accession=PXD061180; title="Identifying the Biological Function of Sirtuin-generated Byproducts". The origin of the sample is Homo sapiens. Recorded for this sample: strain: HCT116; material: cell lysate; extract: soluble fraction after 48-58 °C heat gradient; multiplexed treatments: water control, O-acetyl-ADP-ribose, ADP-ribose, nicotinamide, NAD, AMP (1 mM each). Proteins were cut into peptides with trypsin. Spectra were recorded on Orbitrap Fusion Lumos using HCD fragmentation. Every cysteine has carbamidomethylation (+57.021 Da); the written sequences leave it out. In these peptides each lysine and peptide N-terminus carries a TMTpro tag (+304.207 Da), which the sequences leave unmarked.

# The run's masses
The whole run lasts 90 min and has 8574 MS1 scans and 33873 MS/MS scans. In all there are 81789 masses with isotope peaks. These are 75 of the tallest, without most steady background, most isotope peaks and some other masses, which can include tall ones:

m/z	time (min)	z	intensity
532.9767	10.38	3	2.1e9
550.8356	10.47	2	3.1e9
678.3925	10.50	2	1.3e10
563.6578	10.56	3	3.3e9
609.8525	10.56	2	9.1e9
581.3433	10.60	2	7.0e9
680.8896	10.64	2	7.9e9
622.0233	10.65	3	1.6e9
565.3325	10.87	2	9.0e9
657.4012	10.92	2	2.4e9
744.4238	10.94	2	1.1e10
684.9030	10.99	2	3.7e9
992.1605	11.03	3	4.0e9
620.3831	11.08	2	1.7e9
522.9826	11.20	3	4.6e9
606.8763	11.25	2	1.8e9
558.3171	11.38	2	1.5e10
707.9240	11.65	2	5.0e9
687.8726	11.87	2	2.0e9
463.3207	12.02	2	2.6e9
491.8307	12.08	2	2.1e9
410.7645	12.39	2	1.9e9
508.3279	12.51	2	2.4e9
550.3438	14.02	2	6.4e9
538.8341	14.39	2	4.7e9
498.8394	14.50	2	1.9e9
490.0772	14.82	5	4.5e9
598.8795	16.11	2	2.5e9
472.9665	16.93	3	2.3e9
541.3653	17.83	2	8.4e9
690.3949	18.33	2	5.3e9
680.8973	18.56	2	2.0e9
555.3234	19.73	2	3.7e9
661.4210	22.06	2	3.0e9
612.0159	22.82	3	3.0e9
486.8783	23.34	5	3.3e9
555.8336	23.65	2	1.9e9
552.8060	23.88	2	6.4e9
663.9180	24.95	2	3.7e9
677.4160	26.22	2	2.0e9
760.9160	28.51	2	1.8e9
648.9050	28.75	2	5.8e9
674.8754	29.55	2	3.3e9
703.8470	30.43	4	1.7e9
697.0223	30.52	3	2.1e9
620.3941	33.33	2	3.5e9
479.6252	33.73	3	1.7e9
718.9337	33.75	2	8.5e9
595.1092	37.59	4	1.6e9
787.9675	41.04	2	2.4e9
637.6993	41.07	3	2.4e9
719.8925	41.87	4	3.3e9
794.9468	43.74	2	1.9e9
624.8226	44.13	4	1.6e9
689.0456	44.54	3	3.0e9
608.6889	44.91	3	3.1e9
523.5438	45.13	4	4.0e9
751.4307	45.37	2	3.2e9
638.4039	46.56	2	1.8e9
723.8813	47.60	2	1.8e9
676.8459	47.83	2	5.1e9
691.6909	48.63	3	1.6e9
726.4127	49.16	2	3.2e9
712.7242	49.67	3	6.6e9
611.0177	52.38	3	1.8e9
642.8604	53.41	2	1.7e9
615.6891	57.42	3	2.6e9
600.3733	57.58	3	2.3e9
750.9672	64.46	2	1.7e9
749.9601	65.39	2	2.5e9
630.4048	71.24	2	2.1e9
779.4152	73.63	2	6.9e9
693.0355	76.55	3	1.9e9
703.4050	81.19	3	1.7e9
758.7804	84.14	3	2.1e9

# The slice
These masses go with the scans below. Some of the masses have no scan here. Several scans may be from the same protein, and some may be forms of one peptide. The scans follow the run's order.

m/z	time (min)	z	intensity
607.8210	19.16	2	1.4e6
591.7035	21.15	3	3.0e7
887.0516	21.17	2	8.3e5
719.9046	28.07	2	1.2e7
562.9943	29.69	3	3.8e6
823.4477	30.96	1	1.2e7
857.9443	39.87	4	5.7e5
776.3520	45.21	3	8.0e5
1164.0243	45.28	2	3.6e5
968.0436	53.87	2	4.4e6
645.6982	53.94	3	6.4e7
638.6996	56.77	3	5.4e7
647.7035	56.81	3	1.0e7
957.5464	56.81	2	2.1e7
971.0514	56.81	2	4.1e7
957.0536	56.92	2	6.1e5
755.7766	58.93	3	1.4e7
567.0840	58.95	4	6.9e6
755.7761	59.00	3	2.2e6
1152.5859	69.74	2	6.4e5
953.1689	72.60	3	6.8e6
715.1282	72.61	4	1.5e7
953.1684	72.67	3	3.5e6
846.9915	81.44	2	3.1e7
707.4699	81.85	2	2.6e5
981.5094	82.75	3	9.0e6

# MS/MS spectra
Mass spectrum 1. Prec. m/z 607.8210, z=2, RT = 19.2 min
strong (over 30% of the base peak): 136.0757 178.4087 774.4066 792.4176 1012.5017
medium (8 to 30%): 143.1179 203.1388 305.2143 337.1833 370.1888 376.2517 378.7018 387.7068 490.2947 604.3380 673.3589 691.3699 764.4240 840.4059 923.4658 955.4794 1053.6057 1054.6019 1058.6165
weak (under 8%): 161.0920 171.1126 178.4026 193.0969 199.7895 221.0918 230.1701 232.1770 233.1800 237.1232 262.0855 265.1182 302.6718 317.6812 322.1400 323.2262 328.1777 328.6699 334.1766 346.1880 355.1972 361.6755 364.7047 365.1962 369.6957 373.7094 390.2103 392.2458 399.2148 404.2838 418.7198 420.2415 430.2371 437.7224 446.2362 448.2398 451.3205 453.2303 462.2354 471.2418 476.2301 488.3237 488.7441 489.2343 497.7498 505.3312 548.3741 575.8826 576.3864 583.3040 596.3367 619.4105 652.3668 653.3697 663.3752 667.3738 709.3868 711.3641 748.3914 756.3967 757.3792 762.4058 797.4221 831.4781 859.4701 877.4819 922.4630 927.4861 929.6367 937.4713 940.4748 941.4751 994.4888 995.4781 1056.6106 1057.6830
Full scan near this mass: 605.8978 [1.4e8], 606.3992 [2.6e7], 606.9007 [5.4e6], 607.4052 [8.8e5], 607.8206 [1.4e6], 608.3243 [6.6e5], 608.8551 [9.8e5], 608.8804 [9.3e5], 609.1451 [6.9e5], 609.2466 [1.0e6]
Peak annotations:
203.14 → y2
376.25 → b1
490.29 → b2
604.34 → b3
691.37 → b4
792.42 → b5
955.48 → b6
1012.50 → b7
673.36 → b4-H2O
774.41 → b5-H2O
937.47 → b6-H2O
994.49 → b7-H2O
995.48 → b7-NH3
663.38 → a4
764.42 → a5
927.49 → a6
322.14 → int. TYG
334.18 → int. YGL
136.08 → imm(Y)
305.21 → tag ion
Sequence: ANNSTYGLA (confidence 0.99)

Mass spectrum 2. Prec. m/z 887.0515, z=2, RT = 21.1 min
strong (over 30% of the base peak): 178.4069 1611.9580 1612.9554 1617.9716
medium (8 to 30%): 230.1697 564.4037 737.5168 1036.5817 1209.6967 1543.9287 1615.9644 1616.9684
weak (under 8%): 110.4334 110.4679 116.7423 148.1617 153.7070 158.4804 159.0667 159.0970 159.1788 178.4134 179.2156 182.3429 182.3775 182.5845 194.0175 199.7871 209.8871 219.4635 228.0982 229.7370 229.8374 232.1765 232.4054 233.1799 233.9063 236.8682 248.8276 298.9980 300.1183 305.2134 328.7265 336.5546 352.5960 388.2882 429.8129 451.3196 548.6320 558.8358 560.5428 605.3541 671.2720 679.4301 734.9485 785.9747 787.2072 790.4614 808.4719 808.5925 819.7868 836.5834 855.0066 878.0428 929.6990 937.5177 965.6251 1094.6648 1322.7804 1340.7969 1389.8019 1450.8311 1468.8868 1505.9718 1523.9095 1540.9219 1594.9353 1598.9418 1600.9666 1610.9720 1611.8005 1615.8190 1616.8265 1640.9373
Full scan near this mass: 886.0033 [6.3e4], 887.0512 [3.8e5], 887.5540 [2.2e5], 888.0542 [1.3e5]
Peak annotations:
451.32 → y1
564.40 → y2
679.43 → y3
808.47 → y4
937.52 → y5
1036.58 → y6
737.52 → b1
836.58 → b2
965.63 → b3
1094.66 → b4
1209.70 → b5
605.35 → b5++
1322.78 → b6
790.46 → y4-H2O
808.59 → a2
878.04 → parent-H2O++
305.21 → tag ion
Sequence: KVEEDLK (confidence 0.99)

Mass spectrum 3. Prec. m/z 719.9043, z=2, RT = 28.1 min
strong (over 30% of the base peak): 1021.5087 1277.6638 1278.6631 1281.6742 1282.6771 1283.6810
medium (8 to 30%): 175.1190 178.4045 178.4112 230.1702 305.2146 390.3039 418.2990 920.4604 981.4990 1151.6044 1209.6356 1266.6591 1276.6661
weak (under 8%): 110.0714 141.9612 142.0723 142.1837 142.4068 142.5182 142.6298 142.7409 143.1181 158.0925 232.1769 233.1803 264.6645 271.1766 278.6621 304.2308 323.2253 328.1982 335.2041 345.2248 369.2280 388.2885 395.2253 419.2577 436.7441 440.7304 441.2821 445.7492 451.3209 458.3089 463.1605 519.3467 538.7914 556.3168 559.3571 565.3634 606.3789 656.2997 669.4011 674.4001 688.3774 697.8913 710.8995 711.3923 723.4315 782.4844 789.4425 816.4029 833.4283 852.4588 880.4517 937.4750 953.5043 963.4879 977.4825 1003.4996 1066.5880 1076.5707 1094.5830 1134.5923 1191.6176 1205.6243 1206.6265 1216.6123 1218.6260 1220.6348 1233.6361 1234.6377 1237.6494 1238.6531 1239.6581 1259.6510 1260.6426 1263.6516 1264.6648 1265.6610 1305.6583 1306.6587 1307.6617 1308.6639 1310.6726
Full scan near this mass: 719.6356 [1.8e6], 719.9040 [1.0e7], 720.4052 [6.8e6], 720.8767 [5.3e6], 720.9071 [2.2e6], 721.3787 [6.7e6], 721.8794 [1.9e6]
Peak annotations:
175.12 → y1
345.22 → y3
458.31 → y4
559.36 → y5
833.43 → y7
920.46 → y8
1021.51 → y9
418.30 → b1
519.35 → b2
606.38 → b3
880.45 → b5
981.50 → b6
1094.58 → b7
1151.60 → b8
158.09 → y1-NH3
271.18 → y2-NH3
328.20 → y3-NH3
441.28 → y4-NH3
816.40 → y7-NH3
1003.50 → y9-H2O
963.49 → b6-H2O
1076.57 → b7-H2O
390.30 → a1
852.46 → a5
953.50 → a6
1066.59 → a7
710.90 → parent-H2O++
711.39 → parent-NH3++
463.16 → int. TSNC
305.21 → tag ion
Sequence: ITSNCTIGLR (confidence 0.99)

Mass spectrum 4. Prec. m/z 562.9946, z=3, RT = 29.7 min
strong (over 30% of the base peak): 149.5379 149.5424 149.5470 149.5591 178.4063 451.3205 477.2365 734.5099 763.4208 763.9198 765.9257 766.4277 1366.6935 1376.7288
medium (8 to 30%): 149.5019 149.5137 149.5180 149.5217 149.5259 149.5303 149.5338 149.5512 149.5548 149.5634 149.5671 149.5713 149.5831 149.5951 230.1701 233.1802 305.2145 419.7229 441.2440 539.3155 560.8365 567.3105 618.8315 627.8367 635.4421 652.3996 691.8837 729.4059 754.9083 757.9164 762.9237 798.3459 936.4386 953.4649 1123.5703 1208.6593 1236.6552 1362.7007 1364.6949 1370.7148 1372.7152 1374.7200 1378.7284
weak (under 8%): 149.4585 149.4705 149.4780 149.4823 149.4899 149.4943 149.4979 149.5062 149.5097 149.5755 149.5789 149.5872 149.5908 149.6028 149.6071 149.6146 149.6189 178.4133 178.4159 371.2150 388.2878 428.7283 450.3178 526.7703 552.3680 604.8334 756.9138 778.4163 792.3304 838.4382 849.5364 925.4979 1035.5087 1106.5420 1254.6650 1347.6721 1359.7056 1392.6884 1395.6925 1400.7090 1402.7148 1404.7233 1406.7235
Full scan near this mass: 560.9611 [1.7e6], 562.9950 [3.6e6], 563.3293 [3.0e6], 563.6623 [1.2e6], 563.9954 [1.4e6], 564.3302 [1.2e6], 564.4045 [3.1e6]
Peak annotations:
451.32 → y1
635.44 → y3
734.51 → y4
849.54 → y5
560.84 → y7++
567.31 → b2
838.44 → b4
419.72 → b4++
953.46 → b5
477.24 → b5++
526.77 → b6++
1123.57 → b7
1236.66 → b8
618.83 → b8++
936.44 → b5-NH3
1035.51 → b6-NH3
1106.54 → b7-NH3
539.32 → a2
1208.66 → a8
305.21 → tag ion
Sequence: FDRDDVALK (confidence 0.99)

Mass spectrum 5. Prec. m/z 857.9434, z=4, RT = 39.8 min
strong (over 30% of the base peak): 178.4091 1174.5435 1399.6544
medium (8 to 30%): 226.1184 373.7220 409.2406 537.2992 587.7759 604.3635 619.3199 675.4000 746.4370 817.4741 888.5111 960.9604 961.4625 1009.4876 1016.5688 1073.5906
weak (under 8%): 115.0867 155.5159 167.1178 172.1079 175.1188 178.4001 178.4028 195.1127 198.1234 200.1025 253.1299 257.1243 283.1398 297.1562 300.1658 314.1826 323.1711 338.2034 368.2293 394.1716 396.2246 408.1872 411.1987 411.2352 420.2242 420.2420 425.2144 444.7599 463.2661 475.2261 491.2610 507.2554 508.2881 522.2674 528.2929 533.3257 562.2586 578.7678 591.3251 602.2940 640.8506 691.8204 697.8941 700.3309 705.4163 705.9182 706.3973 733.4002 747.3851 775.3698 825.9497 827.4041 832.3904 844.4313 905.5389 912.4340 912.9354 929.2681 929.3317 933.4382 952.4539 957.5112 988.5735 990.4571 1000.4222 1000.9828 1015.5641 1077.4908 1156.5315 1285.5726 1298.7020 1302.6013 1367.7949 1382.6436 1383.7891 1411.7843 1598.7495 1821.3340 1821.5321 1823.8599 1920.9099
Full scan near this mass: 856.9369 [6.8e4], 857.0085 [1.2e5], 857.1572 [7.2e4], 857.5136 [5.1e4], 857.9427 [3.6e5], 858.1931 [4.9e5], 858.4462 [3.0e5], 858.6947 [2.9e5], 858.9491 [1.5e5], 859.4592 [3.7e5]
Peak annotations:
175.12 → y1
475.23 → y4
562.26 → y5
775.37 → y8
832.39 → y9
933.44 → y10
990.46 → y11
1077.49 → y12
1174.54 → y13
587.78 → y13++
1302.60 → y14
1399.65 → y15
700.33 → y15++
1598.75 → y17
1823.86 → y19
912.43 → y19++
1920.91 → y20
960.96 → y20++
1009.49 → y21++
420.24 → b1
533.33 → b2
604.36 → b3
675.40 → b4
746.44 → b5
817.47 → b6
888.51 → b7
1016.57 → b8
1073.59 → b9
1298.70 → b11
1411.78 → b12
408.19 → y9-NH3++
1156.53 → y13-H2O
578.77 → y13-H2O++
1285.57 → y14-NH3
691.82 → y15-NH3++
952.45 → y20-NH3++
1000.98 → y21-NH3++
988.57 → a8
1383.79 → a12
167.12 → int. PP-CO
172.11 → int. AQ-CO
195.11 → int. PP
198.12 → int. PQ-CO
200.10 → int. AQ
226.12 → int. PQ
257.12 → int. AQG
283.14 → int. QGP
297.16 → int. PQA
323.17 → int. PPQ
396.22 → int. GPQL
411.20 → int. QGPQ
420.22 → int. PPPQ
425.21 → int. PQAQ
491.26 → int. PPPQA
522.27 → int. PPQAQ
619.32 → int. PPPQAQ
912.94 → y19++ isotope
961.46 → y20++ isotope
Sequence: DLAAAAAQGPQLPPPQAQPQPSGTGGGVSGQDR (confidence 0.99)

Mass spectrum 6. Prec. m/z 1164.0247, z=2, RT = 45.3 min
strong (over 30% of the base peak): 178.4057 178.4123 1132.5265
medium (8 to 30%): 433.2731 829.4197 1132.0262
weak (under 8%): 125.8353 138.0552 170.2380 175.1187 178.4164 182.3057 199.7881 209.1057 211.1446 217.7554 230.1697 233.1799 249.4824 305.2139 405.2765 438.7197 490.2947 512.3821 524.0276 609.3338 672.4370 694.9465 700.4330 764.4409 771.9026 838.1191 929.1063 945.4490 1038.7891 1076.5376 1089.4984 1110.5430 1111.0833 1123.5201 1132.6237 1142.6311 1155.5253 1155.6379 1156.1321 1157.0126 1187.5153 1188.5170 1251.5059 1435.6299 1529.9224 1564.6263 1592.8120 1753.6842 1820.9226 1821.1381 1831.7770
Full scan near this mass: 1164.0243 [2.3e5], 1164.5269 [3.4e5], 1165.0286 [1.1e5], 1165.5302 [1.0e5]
Peak annotations:
175.12 → y1
609.33 → y5
829.42 → y7
1251.51 → y10
433.27 → b1
490.29 → b2
700.43 → b4
1076.54 → b7
1187.52 → y10-CH4SO
405.28 → a1
672.44 → a4
1132.03 → parent-CH4SO++
305.21 → tag ion
1188.52 → y10-CH4SO isotope
Sequence: QGPLCTDCM[+15.9949]DGYFSSLR (confidence 0.85); or something unlisted (confidence 0.15)

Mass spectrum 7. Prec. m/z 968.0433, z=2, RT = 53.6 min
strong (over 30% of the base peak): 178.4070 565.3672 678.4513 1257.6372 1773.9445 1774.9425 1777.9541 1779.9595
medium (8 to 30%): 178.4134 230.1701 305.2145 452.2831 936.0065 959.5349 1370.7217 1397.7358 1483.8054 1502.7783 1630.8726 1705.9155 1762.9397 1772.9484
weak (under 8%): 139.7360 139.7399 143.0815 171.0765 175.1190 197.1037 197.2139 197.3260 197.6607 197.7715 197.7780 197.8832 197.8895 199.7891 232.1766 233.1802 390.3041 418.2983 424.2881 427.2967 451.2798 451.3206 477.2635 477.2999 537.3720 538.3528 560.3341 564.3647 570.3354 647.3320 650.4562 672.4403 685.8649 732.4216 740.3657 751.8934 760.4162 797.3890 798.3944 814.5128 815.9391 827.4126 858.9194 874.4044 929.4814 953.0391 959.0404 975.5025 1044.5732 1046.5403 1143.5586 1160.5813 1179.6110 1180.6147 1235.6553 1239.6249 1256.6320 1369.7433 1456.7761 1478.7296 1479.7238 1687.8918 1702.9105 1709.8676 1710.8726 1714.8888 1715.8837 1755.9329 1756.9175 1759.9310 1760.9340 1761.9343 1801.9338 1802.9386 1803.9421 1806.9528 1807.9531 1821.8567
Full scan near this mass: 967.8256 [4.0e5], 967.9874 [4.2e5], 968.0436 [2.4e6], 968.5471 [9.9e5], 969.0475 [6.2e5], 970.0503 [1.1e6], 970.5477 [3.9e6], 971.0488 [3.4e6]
Peak annotations:
451.32 → y1
538.35 → y2
760.42 → y4
975.50 → y6
1046.54 → y7
1160.58 → y8
1257.64 → y9
1370.72 → y10
685.86 → y10++
1483.81 → y11
452.28 → b1
565.37 → b2
678.45 → b3
1397.74 → b10
1143.56 → y8-NH3
1239.62 → y9-H2O
424.29 → a1
537.37 → a2
650.46 → a3
1369.74 → a10
959.04 → parent-H2O++
959.53 → parent-NH3++
305.21 → tag ion
Sequence: FLIPNASQAESK plus a sodium ion in place of a proton (+21.982 Da), site not determined (confidence 0.90)

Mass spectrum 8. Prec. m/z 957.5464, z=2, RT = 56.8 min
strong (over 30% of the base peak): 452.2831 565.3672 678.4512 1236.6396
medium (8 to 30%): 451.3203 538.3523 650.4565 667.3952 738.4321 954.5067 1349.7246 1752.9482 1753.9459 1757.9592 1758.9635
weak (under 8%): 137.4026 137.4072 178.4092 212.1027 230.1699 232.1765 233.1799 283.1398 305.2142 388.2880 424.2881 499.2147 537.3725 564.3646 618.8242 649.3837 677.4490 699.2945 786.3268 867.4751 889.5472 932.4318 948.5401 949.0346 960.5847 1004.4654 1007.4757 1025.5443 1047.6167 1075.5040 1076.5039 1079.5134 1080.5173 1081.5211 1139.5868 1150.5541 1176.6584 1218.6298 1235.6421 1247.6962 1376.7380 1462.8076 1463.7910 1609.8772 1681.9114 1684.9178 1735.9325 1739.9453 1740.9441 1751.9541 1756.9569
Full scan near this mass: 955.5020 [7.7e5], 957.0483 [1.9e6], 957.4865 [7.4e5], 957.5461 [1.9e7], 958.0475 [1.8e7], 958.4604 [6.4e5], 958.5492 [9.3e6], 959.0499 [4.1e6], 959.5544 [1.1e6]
Compared with scan 7, this peptide measures about 20.99 Da lighter. Recurring here: scan 7's b1, b2, b3, y1 and y2. Shifted by that mass: that scan's b10 to 1376.74, y6 to 954.51, y7 to 1025.54, y8 to 1139.59, y9 to 1236.64.
Peak annotations:
451.32 → y1
538.35 → y2
667.40 → y3
738.43 → y4
867.48 → y5
954.51 → y6
1025.54 → y7
1139.59 → y8
1236.64 → y9
618.82 → y9++
1349.72 → y10
1462.81 → y11
452.28 → b1
565.37 → b2
678.45 → b3
889.55 → b5
960.58 → b6
1047.62 → b7
1176.66 → b8
1247.70 → b9
1376.74 → b10
649.38 → y3-H2O
1218.63 → y9-H2O
424.29 → a1
537.37 → a2
650.46 → a3
948.54 → parent-H2O++
949.03 → parent-NH3++
212.10 → int. PN
283.14 → int. PNA
499.21 → int. PNASQ[+0.9840]
305.21 → tag ion
Sequence: FLIPNASQ[+0.9840]AESK (confidence 0.99)

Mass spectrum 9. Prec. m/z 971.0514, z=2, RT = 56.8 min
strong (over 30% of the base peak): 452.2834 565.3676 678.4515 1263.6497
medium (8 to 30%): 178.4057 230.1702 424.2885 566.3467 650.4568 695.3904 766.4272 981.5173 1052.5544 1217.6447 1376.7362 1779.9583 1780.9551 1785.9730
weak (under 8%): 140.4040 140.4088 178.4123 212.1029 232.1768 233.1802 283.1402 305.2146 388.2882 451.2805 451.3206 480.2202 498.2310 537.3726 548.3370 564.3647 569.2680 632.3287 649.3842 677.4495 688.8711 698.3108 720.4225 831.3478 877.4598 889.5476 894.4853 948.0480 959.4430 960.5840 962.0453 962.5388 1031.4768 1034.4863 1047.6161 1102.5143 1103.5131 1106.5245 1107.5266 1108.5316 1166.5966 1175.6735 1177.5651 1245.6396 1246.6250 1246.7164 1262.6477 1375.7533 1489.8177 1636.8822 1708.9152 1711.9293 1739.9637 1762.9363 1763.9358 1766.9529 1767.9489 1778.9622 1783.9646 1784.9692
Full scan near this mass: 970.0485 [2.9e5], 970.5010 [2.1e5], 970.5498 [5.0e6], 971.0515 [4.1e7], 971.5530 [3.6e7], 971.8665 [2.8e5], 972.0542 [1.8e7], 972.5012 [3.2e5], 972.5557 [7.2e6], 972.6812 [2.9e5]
Relative to scan 7, this peptide measures about 6.02 Da heavier. Shared peaks include that scan's b1, b2, b3 and y1. Moved by the same mass: that scan's y4 to 766.43, y6 to 981.52, y7 to 1052.55, y8 to 1166.60, y9 to 1263.65.
Peak annotations:
451.32 → y1
566.35 → y2
695.39 → y3
766.43 → y4
894.49 → y5
981.52 → y6
1052.55 → y7
1166.60 → y8
1263.65 → y9
632.33 → y9++
1376.74 → y10
688.87 → y10++
1489.82 → y11
452.28 → b1
565.37 → b2
678.45 → b3
889.55 → b5
960.58 → b6
1047.62 → b7
1175.67 → b8
1246.72 → b9
1375.75 → b10
548.34 → y2-H2O
877.46 → y5-NH3
1245.64 → y9-H2O
1246.63 → y9-NH3
424.29 → a1
537.37 → a2
650.46 → a3
962.05 → parent-H2O++
962.54 → parent-NH3++
212.10 → int. PN
283.14 → int. PNA
498.23 → int. PNASQ
569.27 → int. PNASQA
305.21 → tag ion
Sequence: FLIPNASQAES[+27.9949]K (confidence 0.90)

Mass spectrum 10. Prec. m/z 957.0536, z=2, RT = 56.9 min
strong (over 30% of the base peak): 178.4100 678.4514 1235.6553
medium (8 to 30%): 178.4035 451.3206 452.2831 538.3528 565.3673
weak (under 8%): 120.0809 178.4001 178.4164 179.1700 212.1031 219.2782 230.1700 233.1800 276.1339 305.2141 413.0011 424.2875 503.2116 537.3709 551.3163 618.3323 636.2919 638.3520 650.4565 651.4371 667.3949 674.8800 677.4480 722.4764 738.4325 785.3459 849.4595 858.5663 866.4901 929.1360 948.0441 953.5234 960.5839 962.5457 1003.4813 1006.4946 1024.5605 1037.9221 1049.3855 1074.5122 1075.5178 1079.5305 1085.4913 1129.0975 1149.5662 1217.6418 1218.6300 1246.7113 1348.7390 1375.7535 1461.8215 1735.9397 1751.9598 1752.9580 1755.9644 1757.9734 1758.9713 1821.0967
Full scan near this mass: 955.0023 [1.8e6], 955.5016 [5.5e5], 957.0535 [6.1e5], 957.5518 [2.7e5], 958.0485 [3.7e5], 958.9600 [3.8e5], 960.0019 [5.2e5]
Relative to scan 8, this peptide measures about 0.99 Da lighter. Recurring here: that scan's b1, b2, b3, b6, y1, y2, y3 and y4. Shifted by that mass: that scan's b9 to 1246.71, b10 to 1375.75, y5 to 866.49, y6 to 953.52, y7 to 1024.56.
Peak annotations:
451.32 → y1
538.35 → y2
667.39 → y3
738.43 → y4
866.49 → y5
953.52 → y6
1024.56 → y7
1235.66 → y9
618.33 → y9++
1348.74 → y10
674.88 → y10++
1461.82 → y11
452.28 → b1
565.37 → b2
678.45 → b3
960.58 → b6
1246.71 → b9
1375.75 → b10
849.46 → y5-NH3
1217.64 → y9-H2O
1218.63 → y9-NH3
424.29 → a1
537.37 → a2
650.46 → a3
948.04 → parent-H2O++
212.10 → int. PN
120.08 → imm(F)
305.21 → tag ion
Sequence: FLIPNASQAESK (confidence 0.99)

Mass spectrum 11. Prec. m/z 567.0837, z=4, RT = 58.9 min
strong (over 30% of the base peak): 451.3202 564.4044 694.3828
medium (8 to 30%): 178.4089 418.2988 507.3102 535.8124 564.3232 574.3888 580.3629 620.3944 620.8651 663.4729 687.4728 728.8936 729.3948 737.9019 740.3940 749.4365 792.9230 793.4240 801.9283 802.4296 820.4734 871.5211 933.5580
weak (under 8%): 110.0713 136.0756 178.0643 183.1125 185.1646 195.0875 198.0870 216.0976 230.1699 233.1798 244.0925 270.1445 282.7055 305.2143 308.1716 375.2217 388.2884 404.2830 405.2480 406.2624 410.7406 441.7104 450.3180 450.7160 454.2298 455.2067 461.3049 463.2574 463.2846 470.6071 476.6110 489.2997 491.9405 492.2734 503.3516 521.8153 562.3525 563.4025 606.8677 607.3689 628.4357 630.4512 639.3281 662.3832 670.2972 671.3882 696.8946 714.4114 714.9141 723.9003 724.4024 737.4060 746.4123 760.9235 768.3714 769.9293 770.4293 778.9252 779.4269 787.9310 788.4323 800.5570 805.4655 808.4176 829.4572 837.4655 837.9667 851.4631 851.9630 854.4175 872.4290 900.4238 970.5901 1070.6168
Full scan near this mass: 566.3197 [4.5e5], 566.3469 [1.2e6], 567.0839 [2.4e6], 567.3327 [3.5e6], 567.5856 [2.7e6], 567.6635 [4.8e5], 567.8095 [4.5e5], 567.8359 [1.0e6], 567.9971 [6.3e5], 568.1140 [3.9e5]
Peak annotations:
451.32 → y1
564.40 → y2
282.71 → y2++
663.47 → y3
406.26 → b1
507.31 → b2
620.39 → b3
749.44 → b4
820.47 → b5
933.56 → b6
1070.62 → b7
535.81 → b7++
564.32 → b8++
620.87 → b9++
694.38 → b10++
737.90 → b11++
801.93 → b12++
851.46 → b13++
714.91 → y10-NH3++
489.30 → b2-H2O
728.89 → b11-H2O++
792.92 → b12-H2O++
195.09 → int. HG
198.09 → int. SQ-H2O
216.10 → int. SQ
308.17 → int. IHG
455.21 → int. HGLM[+15.9949]
110.07 → imm(H)
305.21 → tag ion
729.39 → b11-H2O++ isotope
793.42 → b12-H2O++ isotope
802.43 → b12++ isotope
851.96 → b13++ isotope
Sequence: TTIEAIHGLM[+15.9949]SQVIK (confidence 0.99)

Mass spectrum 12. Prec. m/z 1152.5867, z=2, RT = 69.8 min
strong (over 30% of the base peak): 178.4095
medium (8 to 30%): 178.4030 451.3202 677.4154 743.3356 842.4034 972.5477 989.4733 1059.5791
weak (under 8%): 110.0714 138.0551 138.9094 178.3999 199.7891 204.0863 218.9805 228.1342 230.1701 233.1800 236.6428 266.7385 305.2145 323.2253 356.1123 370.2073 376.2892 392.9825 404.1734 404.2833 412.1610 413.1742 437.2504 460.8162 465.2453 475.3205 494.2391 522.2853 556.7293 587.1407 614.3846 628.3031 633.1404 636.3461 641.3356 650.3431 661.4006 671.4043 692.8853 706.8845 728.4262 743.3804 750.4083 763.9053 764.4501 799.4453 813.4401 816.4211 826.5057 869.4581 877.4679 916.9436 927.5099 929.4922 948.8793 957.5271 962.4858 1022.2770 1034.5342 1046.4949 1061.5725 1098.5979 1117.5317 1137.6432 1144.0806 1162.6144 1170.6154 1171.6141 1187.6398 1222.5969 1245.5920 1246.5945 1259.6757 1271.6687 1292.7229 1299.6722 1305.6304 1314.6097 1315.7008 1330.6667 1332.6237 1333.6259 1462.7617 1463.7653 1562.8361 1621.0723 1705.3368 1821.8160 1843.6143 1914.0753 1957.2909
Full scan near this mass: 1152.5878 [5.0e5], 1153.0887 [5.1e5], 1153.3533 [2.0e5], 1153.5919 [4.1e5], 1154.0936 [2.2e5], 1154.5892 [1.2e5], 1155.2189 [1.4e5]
Peak annotations:
451.32 → y1
614.38 → y2
671.40 → y3
728.43 → y4
972.55 → y6
1059.58 → y7
1187.64 → y8
1315.70 → y10
1462.76 → y11
465.25 → b1
628.30 → b2
743.34 → b3
842.40 → b4
989.47 → b5
1046.49 → b6
1117.53 → b7
1245.59 → b8
1332.62 → b9
1170.62 → y8-NH3
1314.61 → b9-H2O
437.25 → a1
1144.08 → parent-NH3++
305.21 → tag ion
1246.59 → b8 isotope
1333.63 → b9 isotope
1463.77 → y11 isotope
Sequence: CYDVFGAQSPFGGYK (confidence 0.99)

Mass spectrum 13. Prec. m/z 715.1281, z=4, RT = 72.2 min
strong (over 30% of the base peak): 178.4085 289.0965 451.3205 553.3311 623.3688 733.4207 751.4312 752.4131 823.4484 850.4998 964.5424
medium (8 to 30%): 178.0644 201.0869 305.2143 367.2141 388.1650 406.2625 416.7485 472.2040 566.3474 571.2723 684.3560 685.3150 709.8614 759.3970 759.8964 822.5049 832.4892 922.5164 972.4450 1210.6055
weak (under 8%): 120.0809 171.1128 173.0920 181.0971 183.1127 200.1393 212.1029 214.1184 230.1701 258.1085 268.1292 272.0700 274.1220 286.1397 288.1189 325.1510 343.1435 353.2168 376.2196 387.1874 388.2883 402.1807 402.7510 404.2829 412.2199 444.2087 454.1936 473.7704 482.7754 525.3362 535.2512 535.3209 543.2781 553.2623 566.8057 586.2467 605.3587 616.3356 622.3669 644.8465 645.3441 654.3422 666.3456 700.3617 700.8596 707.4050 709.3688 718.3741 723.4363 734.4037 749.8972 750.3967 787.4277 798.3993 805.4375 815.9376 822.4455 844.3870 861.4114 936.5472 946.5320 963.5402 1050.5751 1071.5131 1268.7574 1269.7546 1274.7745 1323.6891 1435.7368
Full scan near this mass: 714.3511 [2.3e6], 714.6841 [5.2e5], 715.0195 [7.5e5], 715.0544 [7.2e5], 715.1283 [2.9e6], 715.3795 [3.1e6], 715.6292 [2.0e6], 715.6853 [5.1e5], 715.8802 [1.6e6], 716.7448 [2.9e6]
Peak annotations:
451.32 → y1
566.35 → y2
623.37 → y3
752.41 → y4
823.45 → y5
922.52 → y6
1050.58 → y7
1210.61 → y8
1323.69 → y9
406.26 → b1
553.33 → b2
751.43 → b4
850.50 → b5
964.54 → b6
1435.74 → b11
605.36 → y3-H2O
734.40 → y4-H2O
805.44 → y5-H2O
535.32 → b2-H2O
733.42 → b4-H2O
832.49 → b5-H2O
946.53 → b6-H2O
525.34 → a2
723.44 → a4
822.50 → a5
936.55 → a6
171.11 → int. VA
173.09 → int. AE-CO
201.09 → int. AE
212.10 → int. NP
214.12 → int. VN
258.11 → int. AEG
268.13 → int. PST-H2O
274.12 → int. IC
286.14 → int. PST
288.12 → int. TGE
289.10 → int. CQ
387.19 → int. TGEV
388.17 → int. CQV
402.18 → int. ICQ
412.22 → int. PTVN
472.20 → int. PSTGE
571.27 → int. PSTGEV
120.08 → imm(F)
305.21 → tag ion
Sequence: TFPTVNPSTGEVICQVAEGDK (confidence 0.99)

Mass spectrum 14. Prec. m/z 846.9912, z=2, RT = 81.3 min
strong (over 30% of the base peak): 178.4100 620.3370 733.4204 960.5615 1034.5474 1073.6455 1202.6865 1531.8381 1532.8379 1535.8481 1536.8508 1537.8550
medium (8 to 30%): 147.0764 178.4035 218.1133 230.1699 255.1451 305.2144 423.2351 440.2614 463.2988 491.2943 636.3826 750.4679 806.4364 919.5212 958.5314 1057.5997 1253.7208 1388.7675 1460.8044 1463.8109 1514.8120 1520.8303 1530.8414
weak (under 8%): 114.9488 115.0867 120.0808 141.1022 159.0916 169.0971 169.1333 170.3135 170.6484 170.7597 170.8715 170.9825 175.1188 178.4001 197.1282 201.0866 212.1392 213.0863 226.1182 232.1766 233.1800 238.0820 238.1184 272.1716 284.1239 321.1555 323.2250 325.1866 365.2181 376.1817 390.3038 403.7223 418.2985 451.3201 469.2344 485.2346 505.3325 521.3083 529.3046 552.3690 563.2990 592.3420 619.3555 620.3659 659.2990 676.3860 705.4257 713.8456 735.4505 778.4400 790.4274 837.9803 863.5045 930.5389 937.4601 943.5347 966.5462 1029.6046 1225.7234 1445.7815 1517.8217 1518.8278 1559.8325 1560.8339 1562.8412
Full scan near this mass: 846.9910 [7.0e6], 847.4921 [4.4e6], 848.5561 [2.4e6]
Peak annotations:
175.12 → y1
272.17 → y2
440.26 → y4
636.38 → y6
735.45 → y7
863.50 → y8
960.56 → y9
1073.65 → y10
1202.69 → y11
491.29 → b1
620.34 → b2
733.42 → b3
958.53 → b5
1057.60 → b6
1253.72 → b8
255.15 → y2-NH3
423.24 → y4-NH3
619.36 → y6-NH3
943.53 → y9-NH3
463.30 → a1
592.34 → a2
705.43 → a3
930.54 → a5
1029.60 → a6
1225.72 → a8
837.98 → parent-H2O++
325.19 → int. PQV
365.22 → int. PVPA
521.31 → int. PQVPV
159.09 → imm(W)
305.21 → tag ion
Sequence: WELPQVPVPAPR (confidence 0.99)

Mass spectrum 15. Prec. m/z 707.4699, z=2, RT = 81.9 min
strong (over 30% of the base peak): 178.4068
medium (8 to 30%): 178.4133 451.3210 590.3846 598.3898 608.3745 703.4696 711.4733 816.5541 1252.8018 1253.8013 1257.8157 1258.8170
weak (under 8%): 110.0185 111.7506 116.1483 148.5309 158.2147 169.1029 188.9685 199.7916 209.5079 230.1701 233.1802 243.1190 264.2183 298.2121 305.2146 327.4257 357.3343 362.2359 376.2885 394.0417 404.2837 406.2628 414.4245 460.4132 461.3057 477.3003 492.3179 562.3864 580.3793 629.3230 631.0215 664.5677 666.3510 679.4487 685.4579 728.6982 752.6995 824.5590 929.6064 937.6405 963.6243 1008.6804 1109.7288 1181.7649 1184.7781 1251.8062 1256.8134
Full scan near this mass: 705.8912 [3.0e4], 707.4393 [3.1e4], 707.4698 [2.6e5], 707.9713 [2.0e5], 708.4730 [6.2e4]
Peak annotations:
451.32 → y1
598.39 → y2
711.47 → y3
824.56 → y4
937.64 → y5
1008.68 → y6
406.26 → b1
477.30 → b2
590.38 → b3
703.47 → b4
816.55 → b5
963.62 → b6
580.38 → y2-H2O
685.46 → b4-H2O
562.39 → a3
298.21 → int. ALL
305.21 → tag ion
Sequence: TALLIFK (confidence 0.99)

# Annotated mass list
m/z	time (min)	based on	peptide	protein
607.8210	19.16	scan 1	ANNSTYGLA	ALDH2
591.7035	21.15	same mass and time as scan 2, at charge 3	KVEEDLK	ST13 (or a close relative)
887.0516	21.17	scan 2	KVEEDLK	ST13 (or a close relative)
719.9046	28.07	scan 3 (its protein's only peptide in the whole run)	ITSNCTIGLR	USP22 (rests on one peptide)
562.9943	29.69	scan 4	FDRDDVALK	FTH1
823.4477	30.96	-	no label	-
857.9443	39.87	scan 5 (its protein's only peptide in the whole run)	DLAAAAAQGPQLPPPQAQPQPSGTGGGVSGQDR	IRF2BP1 (rests on one peptide)
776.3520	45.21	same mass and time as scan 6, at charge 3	QGPLCTDCM[+15.9949]DGYFSSLR	CRELD2
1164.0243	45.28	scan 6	QGPLCTDCM[+15.9949]DGYFSSLR	CRELD2
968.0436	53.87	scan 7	FLIPNASQAESK and a sodium ion in place of a proton (+21.982 Da), position not fixed by the fragments	YWHAZ
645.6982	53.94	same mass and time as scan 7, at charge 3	FLIPNASQAESK, carrying a sodium ion in place of a proton (+21.982 Da) at an undetermined site	YWHAZ
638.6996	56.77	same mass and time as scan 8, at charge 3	FLIPNASQ[+0.9840]AESK	YWHAZ
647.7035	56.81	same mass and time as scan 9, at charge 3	FLIPNASQAES[+27.9949]K	YWHAZ
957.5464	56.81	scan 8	FLIPNASQ[+0.9840]AESK	YWHAZ
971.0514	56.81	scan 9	FLIPNASQAES[+27.9949]K	YWHAZ
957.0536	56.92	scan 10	FLIPNASQAESK	YWHAZ
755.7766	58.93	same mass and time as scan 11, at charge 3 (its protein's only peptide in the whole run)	TTIEAIHGLM[+15.9949]SQVIK	COPS5 (rests on one peptide)
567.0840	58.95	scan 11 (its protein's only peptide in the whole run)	TTIEAIHGLM[+15.9949]SQVIK	COPS5 (rests on one peptide)
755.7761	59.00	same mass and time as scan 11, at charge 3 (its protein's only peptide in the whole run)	TTIEAIHGLM[+15.9949]SQVIK	COPS5 (rests on one peptide)
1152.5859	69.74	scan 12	CYDVFGAQSPFGGYK	ALDH2
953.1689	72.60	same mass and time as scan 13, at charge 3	TFPTVNPSTGEVICQVAEGDK	ALDH2
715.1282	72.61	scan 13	TFPTVNPSTGEVICQVAEGDK	ALDH2
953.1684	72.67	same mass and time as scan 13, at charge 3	TFPTVNPSTGEVICQVAEGDK	ALDH2
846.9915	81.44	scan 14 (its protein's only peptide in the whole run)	WELPQVPVPAPR	ARHGAP27 (rests on one peptide)
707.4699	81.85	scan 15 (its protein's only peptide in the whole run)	TALLIFK	TPCN1 (rests on one peptide)
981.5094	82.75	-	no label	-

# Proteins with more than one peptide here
- Scans 1, 12 and 13: 3 peptides of Aldehyde dehydrogenase, mitochondrial (ALDH2, P05091). These scans cover residues 53-73, 437-445 and 472-486 of its 517 residues.